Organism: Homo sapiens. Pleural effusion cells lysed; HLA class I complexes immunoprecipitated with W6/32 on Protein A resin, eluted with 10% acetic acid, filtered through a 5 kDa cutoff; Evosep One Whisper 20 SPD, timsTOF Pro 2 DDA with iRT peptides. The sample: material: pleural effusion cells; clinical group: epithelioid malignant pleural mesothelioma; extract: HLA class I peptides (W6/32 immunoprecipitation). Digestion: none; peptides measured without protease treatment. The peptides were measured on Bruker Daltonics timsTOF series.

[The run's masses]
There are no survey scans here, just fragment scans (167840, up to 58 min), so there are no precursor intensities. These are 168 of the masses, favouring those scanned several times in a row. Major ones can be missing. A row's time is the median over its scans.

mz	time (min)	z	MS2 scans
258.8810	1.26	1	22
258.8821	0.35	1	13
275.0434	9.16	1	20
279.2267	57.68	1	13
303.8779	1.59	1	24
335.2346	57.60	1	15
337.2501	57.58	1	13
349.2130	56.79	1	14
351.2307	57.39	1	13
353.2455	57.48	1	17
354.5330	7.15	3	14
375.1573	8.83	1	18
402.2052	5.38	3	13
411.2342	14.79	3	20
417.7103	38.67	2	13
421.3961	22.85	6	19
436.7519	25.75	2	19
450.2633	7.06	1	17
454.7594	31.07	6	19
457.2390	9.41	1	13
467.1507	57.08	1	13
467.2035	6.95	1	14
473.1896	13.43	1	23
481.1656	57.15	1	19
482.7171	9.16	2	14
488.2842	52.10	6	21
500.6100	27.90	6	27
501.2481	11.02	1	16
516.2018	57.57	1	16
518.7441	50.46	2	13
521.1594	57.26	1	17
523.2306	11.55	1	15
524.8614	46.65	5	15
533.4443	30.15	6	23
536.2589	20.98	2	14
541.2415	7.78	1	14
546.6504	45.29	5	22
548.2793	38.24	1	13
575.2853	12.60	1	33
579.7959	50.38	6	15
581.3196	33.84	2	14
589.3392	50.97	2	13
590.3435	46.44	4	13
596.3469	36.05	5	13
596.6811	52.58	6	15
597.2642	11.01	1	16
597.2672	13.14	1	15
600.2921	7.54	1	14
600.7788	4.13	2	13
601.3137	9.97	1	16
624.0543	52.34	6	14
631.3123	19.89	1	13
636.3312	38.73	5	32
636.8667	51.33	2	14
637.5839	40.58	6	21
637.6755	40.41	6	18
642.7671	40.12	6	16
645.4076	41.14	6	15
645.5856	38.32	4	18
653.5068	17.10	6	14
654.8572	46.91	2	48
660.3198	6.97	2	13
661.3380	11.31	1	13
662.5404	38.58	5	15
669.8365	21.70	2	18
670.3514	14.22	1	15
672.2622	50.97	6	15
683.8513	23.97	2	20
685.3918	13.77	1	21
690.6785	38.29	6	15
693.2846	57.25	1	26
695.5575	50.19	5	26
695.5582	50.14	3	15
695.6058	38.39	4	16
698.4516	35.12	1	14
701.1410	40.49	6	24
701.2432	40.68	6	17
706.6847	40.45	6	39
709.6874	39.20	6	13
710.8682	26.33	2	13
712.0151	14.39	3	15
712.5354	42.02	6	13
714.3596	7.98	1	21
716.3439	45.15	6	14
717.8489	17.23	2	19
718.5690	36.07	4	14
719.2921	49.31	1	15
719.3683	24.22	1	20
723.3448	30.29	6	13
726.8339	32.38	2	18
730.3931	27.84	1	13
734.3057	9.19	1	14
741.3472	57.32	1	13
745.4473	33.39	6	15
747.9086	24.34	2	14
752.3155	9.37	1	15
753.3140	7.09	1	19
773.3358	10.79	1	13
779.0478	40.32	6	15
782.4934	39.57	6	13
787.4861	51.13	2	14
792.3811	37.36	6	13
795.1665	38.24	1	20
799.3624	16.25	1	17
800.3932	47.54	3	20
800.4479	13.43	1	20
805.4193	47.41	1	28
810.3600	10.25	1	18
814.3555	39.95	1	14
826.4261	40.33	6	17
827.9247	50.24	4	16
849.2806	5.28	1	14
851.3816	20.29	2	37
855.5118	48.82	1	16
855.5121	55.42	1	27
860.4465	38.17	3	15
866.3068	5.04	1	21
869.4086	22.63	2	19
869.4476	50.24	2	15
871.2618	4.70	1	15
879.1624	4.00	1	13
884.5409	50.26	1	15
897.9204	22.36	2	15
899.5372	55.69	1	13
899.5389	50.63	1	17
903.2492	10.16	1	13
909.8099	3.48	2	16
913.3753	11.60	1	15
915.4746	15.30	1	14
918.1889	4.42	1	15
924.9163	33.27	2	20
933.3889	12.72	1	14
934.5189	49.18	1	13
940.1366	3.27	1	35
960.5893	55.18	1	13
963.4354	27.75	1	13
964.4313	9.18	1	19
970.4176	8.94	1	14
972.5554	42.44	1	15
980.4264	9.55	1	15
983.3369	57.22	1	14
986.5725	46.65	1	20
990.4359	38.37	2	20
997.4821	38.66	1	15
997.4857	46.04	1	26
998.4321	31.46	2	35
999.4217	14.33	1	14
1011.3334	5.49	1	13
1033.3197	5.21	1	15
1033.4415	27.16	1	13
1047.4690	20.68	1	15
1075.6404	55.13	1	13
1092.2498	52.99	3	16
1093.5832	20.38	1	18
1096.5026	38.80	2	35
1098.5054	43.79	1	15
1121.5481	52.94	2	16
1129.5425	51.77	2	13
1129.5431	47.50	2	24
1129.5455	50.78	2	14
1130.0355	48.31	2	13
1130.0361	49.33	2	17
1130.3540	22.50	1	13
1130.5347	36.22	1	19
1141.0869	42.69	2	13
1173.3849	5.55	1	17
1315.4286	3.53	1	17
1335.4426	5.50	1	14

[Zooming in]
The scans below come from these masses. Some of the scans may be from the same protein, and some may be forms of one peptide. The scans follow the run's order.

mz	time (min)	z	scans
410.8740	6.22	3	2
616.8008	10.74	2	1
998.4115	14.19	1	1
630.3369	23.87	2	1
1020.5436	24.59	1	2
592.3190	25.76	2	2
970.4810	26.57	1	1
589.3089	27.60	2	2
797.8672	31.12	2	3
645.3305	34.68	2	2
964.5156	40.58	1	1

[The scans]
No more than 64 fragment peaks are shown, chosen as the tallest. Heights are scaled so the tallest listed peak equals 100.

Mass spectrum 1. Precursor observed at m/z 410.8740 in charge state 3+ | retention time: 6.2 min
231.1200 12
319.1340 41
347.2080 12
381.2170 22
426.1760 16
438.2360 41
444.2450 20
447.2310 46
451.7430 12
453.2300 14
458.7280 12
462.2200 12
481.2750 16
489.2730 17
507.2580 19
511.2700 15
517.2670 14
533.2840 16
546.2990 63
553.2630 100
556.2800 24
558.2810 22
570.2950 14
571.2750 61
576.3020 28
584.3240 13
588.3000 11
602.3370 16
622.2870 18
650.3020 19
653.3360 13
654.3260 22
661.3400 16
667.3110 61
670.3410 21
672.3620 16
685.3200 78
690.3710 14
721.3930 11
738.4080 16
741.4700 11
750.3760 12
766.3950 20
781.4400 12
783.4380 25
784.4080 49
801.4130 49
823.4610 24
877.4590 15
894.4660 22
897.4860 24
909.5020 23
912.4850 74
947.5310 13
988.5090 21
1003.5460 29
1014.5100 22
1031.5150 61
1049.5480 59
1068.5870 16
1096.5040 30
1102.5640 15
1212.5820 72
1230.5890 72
Top candidate: EIRGDNVKHY
Estimated probability: 0.99
Peak annotations: y2 (319.13), b3-18 (381.22), b4-18 (438.24), y3 (447.23), y4 (546.30), b5-18 (553.26), b5 (571.28), b6-18 (667.31), b6 (685.32), b7-18 (766.40), b7 (784.41), b8-18 (894.47), b8 (912.49), y8 (988.51), b9-18 (1031.52), b9 (1049.55)

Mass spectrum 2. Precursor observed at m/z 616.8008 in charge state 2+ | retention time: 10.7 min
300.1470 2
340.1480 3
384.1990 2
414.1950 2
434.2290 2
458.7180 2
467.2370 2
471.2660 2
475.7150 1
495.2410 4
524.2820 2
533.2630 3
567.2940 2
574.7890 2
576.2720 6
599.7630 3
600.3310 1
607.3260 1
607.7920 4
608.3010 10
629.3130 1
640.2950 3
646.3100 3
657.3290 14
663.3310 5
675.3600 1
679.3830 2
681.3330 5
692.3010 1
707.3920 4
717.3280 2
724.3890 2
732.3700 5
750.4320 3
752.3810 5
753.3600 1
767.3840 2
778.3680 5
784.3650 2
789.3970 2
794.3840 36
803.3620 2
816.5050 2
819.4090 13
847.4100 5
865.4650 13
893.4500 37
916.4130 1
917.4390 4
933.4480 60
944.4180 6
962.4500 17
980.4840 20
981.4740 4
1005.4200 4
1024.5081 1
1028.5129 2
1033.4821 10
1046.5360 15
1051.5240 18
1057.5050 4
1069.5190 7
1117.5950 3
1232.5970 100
Top candidate: DAINSRHVSAY
Estimated probability: 0.99
Peak annotations: b3 (300.15), y3 (340.15), b4 (414.20), y8-17^2 (458.72), y8^2 (467.24), internal-INSR (471.27), internal-NSRH (495.24), y5 (576.27), precursor-18^2 (607.79), b6-17 (640.30), b6 (657.33), y6 (732.37), b7 (794.38), y7 (819.41), a8 (865.47), b8 (893.45), y8-17 (916.41), y8 (933.45), b9 (980.48), b9+i (981.47), y9-18 (1028.51), y9 (1046.54), b10 (1051.52), precursor (1232.60)

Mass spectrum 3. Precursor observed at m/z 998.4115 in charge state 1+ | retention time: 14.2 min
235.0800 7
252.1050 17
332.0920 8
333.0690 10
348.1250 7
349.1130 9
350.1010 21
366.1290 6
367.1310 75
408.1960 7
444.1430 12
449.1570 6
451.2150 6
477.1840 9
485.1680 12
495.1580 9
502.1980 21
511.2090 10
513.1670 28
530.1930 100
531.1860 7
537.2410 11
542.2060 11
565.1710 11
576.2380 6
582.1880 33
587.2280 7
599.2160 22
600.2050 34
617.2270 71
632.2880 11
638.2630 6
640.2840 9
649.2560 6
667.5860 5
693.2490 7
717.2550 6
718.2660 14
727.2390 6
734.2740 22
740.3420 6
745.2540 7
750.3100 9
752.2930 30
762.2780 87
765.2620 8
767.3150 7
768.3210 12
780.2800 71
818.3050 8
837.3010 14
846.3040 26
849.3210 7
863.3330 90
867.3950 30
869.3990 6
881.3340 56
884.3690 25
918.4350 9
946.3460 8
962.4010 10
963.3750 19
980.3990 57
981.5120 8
Top candidate: NHDYSYTV
Estimated probability: 0.98
Peak annotations: b2 (252.11), internal-DYS (366.13), b3 (367.13), y4-18 (451.22), a4 (502.20), b4-17 (513.17), b4 (530.19), b5-18 (599.22), b5-17 (600.21), b5 (617.23), y5 (632.29), a6 (752.29), b6-18 (762.28), b6 (780.28), b7-18 (863.33), b7 (881.33), y7 (884.37), precursor-18 (980.40)

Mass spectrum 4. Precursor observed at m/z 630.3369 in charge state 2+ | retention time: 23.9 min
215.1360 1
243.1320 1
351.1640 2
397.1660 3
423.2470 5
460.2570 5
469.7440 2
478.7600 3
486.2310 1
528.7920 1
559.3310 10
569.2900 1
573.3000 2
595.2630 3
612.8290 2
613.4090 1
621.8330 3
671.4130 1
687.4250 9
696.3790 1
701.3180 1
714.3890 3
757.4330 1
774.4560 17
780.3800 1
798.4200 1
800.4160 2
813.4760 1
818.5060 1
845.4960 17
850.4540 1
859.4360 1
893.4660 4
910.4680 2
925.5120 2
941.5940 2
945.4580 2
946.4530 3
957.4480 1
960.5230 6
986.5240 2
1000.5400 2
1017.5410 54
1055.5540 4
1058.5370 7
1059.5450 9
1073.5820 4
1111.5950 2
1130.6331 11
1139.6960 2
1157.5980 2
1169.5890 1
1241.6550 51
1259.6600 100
Top candidate: EIGDASKVRVW
Estimated probability: 0.99
Peak annotations: a2 (215.14), b2 (243.13), b4-18 (397.17), y7^2 (423.25), y3 (460.26), b9-18^2 (469.74), b9^2 (478.76), y4 (559.33), precursor-17^2 (621.83), y5 (687.43), y6-17 (757.43), y6 (774.46), b8 (800.42), y7 (845.50), y8 (960.52), y9 (1017.54), b10 (1055.55), y10 (1130.63), precursor (1259.66)

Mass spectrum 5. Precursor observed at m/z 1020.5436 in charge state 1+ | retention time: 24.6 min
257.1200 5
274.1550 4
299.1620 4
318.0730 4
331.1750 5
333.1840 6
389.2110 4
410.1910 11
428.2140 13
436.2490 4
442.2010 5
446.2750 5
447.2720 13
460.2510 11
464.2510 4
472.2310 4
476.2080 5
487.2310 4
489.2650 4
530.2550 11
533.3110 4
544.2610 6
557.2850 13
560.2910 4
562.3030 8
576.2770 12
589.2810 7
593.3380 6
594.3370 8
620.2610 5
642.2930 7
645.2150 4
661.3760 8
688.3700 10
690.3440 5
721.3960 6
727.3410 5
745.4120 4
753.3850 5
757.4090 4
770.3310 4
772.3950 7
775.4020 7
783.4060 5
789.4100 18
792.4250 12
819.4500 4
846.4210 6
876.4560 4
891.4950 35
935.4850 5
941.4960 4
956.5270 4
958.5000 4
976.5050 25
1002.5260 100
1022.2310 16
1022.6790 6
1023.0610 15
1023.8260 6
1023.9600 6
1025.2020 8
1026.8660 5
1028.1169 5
Top candidate: EVAQFLTGR
Estimated probability: 0.99
Peak annotations: y3 (333.18), internal-QFL (389.21), b4-18 (410.19), b4 (428.21), y4 (446.28), internal-AQFL (460.25), b5-18 (557.29), y5 (593.34), b6 (688.37), y6 (721.40), b7-17 (772.40), y7-17 (775.40), b7 (789.41), y7 (792.43), b8 (846.42), y8 (891.50), precursor-18 (1002.53)

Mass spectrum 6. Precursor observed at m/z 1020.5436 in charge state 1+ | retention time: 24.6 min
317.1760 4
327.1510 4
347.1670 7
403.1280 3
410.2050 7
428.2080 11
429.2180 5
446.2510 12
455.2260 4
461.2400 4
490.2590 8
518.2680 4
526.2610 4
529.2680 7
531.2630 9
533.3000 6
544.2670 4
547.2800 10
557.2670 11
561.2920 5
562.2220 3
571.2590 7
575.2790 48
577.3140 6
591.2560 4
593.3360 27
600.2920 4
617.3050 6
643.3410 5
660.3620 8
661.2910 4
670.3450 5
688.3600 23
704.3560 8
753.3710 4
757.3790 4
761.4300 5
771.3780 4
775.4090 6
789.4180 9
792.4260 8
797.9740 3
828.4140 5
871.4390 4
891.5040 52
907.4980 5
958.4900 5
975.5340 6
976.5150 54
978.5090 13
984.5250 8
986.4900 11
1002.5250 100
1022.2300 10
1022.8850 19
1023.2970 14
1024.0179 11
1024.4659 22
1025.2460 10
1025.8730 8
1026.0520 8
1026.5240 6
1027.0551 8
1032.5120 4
The same precursor as scan 5 and at about the same time. Recurring here: scan 5's b4, b6, b7, y5, y7 and y8.
Top candidate: EVAQFLTGR
Estimated probability: 0.99
Peak annotations: internal-AQF (347.17), b4-18 (410.21), b4 (428.21), b4+i (429.22), internal-QFLT (490.26), a5 (547.28), b5-18 (557.27), b5 (575.28), y5 (593.34), a6 (660.36), b6-18 (670.35), b6 (688.36), y6-17 (704.36), b7-18 (771.38), y7-17 (775.41), b7 (789.42), y7 (792.43), b8-18 (828.41), y8 (891.50), precursor-18 (1002.53)

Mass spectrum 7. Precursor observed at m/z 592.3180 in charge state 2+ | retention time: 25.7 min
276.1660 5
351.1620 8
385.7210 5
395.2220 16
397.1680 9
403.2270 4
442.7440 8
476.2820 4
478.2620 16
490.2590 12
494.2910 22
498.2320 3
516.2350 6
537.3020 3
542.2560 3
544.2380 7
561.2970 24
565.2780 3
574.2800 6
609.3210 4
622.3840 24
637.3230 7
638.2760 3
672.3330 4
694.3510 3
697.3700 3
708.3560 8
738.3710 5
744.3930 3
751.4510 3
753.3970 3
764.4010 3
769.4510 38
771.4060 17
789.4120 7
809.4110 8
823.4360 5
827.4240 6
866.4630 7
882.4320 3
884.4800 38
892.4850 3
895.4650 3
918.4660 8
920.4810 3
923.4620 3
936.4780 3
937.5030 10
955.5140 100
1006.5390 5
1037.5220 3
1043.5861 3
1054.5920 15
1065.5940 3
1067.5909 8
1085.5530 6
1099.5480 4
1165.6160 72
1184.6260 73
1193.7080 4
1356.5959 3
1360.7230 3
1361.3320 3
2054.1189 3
Top candidate: EVADFKVFTK
Estimated probability: 0.99
Peak annotations: internal-FK (276.17), y3 (395.22), b4-18 (397.17), y7^2 (442.74), y4-18 (476.28), y8^2 (478.26), internal-DFKV (490.26), y4 (494.29), b5-18 (544.24), y5 (622.38), b6-18 (672.33), y6-18 (751.45), y6 (769.45), b7-18 (771.41), b7 (789.41), y7-18 (866.46), y7 (884.48), b8-18 (918.47), b8 (936.48), y8-18 (937.50), y8 (955.51), b9 (1037.52), y9 (1054.59)

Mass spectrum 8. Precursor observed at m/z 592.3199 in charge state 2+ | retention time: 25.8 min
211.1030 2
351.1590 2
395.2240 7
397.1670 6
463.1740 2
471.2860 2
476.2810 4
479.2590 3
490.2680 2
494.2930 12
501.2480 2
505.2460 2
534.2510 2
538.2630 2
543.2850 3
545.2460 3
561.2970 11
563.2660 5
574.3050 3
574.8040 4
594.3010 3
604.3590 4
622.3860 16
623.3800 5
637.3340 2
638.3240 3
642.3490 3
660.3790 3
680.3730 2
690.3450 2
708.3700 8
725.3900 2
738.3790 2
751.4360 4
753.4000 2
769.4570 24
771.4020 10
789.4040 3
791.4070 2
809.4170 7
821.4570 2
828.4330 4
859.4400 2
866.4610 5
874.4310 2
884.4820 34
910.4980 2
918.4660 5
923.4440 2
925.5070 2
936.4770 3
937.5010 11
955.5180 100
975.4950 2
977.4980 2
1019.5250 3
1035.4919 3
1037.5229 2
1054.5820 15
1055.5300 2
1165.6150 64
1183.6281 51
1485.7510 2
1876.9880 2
Same precursor as scan 7 and at about the same time. The peaks in common include that scan's b9, y3, y4, y5, y6, y7, y8 and y9.
Top candidate: EVADFKVFTK
Estimated probability: 0.99
Peak annotations: b2-18 (211.10), y3 (395.22), b4-18 (397.17), y4-18 (476.28), internal-DFKV (490.27), y4 (494.29), y5 (622.39), y5+i (623.38), b6 (690.35), y6-18 (751.44), y6 (769.46), b7-18 (771.40), b7 (789.40), y7-18 (866.46), y7 (884.48), b8-18 (918.47), b8 (936.48), y8-18 (937.50), y8 (955.52), b9-18 (1019.53), b9 (1037.52), y9 (1054.58), precursor (1183.63)

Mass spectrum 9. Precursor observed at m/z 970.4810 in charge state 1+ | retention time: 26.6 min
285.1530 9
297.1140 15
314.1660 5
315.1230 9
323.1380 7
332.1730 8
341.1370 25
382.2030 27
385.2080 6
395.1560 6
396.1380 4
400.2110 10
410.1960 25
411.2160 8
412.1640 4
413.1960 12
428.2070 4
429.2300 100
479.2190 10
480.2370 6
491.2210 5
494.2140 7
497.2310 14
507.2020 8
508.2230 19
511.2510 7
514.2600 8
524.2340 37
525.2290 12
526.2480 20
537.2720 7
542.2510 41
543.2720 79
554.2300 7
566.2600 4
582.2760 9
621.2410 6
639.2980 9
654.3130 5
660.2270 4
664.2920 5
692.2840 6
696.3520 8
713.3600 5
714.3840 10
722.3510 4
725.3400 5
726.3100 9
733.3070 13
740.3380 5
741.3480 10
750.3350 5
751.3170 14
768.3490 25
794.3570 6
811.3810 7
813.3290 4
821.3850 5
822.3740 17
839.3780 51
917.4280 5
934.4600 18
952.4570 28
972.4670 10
Top candidate: EQGINPEAL
Estimated probability: 0.99
Peak annotations: internal-GIN (285.15), y3-18 (314.17), b3 (315.12), y3 (332.17), internal-NPE (341.14), internal-GINP (382.20), a4 (400.21), b4-18 (410.20), y4-18 (411.22), b4 (428.21), y4 (429.23), a5 (514.26), b5-18 (524.23), b5-17 (525.23), y5-17 (526.25), b5 (542.25), y5 (543.27), b6 (639.30), y7-17 (696.35), y7 (713.36), a7 (740.34), b7-18 (750.34), b7-17 (751.32), b7 (768.35), a8 (811.38), b8-18 (821.39), b8-17 (822.37), b8 (839.38), precursor-18 (952.46)

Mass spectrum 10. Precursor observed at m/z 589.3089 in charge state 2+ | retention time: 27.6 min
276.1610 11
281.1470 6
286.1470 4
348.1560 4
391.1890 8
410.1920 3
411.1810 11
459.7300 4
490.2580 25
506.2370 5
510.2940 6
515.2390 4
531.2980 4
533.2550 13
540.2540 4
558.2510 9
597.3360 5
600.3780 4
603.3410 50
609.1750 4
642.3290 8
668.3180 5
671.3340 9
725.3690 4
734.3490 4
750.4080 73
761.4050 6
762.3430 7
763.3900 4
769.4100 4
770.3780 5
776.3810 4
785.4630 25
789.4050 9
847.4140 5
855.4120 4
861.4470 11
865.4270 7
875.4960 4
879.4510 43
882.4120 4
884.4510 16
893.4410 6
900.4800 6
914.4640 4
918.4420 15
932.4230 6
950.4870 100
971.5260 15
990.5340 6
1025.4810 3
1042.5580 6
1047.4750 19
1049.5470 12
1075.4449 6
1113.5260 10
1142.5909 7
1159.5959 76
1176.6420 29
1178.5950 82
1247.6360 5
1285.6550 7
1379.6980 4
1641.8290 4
Top candidate: QVAEFIVDTR
Estimated probability: 0.99
Peak annotations: y2 (276.16), internal-AEF (348.16), y3 (391.19), b4-17 (411.18), y4 (490.26), b5-17 (558.25), y5 (603.34), b6-17 (671.33), y6 (750.41), y7-18 (861.45), y7 (879.45), b8-18 (884.45), y8 (950.49), y9 (1049.55)

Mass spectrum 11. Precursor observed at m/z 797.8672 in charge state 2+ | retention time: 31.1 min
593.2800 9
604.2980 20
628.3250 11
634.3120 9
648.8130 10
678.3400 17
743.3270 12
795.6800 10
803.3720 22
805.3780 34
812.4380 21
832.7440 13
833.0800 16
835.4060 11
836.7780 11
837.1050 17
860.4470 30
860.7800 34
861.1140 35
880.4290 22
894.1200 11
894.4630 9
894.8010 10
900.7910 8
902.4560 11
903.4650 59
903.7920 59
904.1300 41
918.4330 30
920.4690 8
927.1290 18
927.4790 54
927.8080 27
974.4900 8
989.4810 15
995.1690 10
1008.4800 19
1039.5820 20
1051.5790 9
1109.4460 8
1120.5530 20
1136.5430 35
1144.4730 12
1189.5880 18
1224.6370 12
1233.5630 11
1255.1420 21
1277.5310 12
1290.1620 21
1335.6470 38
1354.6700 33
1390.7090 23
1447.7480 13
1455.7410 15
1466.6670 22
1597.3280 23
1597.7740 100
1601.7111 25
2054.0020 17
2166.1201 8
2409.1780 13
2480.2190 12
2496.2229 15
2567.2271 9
Top candidate: unassigned

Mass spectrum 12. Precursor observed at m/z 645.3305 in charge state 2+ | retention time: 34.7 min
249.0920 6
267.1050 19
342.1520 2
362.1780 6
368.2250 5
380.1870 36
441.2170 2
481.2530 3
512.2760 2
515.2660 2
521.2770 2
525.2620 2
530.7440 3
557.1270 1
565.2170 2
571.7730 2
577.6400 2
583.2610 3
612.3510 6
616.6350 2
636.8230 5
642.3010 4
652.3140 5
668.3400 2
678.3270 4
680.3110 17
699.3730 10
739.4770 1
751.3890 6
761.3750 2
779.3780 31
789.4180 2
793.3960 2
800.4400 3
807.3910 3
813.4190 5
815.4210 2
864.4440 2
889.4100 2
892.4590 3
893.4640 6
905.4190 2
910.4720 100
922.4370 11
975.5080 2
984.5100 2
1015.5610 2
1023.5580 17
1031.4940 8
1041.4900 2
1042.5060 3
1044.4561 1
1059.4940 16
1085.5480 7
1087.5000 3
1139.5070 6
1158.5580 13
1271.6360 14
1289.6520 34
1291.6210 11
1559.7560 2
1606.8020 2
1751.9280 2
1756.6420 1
Top candidate: EHIPNSPFHVL
Estimated probability: 0.99
Peak annotations: b2-18 (249.09), b2 (267.11), b3-18 (362.18), y3 (368.23), b3 (380.19), internal-PFHV (481.25), y9^2 (512.28), y5 (612.35), precursor-17^2 (636.82), b6 (678.33), internal-PNSPFH (680.31), y6 (699.37), y7 (813.42), y8-18 (892.46), y8-17 (893.46), b8-17 (905.42), y8 (910.47), b8 (922.44), y9 (1023.56), a9 (1031.49), b9-18 (1041.49), b9 (1059.49), b10 (1158.56), precursor (1289.65)

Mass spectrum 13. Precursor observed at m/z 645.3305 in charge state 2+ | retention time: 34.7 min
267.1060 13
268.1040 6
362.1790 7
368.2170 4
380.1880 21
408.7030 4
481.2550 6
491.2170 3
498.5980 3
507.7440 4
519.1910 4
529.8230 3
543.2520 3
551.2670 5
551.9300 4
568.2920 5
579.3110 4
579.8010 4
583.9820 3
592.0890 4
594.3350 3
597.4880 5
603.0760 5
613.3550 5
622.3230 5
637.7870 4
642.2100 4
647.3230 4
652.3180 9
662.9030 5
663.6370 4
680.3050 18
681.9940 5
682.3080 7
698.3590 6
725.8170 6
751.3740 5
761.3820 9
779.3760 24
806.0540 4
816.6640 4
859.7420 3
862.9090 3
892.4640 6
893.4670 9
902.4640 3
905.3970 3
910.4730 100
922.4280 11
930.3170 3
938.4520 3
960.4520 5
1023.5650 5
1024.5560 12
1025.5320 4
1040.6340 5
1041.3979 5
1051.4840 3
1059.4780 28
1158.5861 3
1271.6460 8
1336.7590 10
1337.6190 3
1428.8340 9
Same precursor as scan 12 and at about the same time. Shared peaks include that scan's b2, b3, b8, b9, y3, y8 and y9.
Top candidate: EHIPNSPFHVL
Estimated probability: 0.99
Peak annotations: b2 (267.11), b3-18 (362.18), y3 (368.22), b3 (380.19), internal-PFHV (481.26), internal-PNSPF (543.25), b10^2 (579.80), internal-PNSPFH (680.31), y8-18 (892.46), y8-17 (893.47), b8-17 (905.40), y8 (910.47), b8 (922.43), y9 (1023.57), b9 (1059.48), b10 (1158.59)

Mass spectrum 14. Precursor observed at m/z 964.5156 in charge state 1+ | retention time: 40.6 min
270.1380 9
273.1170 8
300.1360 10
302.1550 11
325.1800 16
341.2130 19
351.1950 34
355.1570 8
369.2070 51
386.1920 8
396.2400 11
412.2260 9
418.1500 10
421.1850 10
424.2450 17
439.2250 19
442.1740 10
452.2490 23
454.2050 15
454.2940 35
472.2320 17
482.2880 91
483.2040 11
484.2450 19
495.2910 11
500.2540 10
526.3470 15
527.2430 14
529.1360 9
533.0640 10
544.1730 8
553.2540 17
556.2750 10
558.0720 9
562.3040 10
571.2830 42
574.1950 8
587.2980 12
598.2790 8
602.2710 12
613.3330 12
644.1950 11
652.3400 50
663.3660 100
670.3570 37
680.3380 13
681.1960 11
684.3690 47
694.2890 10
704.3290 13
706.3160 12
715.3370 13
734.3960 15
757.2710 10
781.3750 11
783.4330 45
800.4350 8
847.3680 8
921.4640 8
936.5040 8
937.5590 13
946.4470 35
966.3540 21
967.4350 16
Top candidate: MAVPATVIY
Estimated probability: 0.99
Peak annotations: b3 (302.16), internal-VPAT (369.21), b5-18 (452.25), internal-PATVI (482.29), y4 (495.29), b6 (571.28), b7-18 (652.34), y6 (663.37), b7 (670.36), b8 (783.43)

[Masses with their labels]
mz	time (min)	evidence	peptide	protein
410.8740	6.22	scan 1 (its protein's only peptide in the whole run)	EIRGDNVKHY	YES1 (rests on one peptide)
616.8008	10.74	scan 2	DAINSRHVSAY	FLNC
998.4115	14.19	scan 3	NHDYSYTV	FLNC
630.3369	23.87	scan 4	EIGDASKVRVW	FLNC
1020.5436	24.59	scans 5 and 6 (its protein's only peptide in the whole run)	EVAQFLTGR	DESI1 (rests on one peptide)
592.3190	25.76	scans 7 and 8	EVADFKVFTK	FLNC
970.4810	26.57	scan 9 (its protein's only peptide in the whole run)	EQGINPEAL	MZT1 (rests on one peptide)
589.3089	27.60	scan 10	QVAEFIVDTR	FLNC
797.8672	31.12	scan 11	unknown	-
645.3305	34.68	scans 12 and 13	EHIPNSPFHVL	FLNC
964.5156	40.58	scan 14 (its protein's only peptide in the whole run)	MAVPATVIY	SLC25A40 (rests on one peptide)

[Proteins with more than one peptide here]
- Scans 2, 3, 4, 7, 8, 10, 12 and 13: 6 peptides of Filamin-C (FLNC, Q14315). These scans cover residues 493-502, 923-930, 1723-1733, 1855-1865, 2037-2047 and 2058-2067 of its 2725 residues.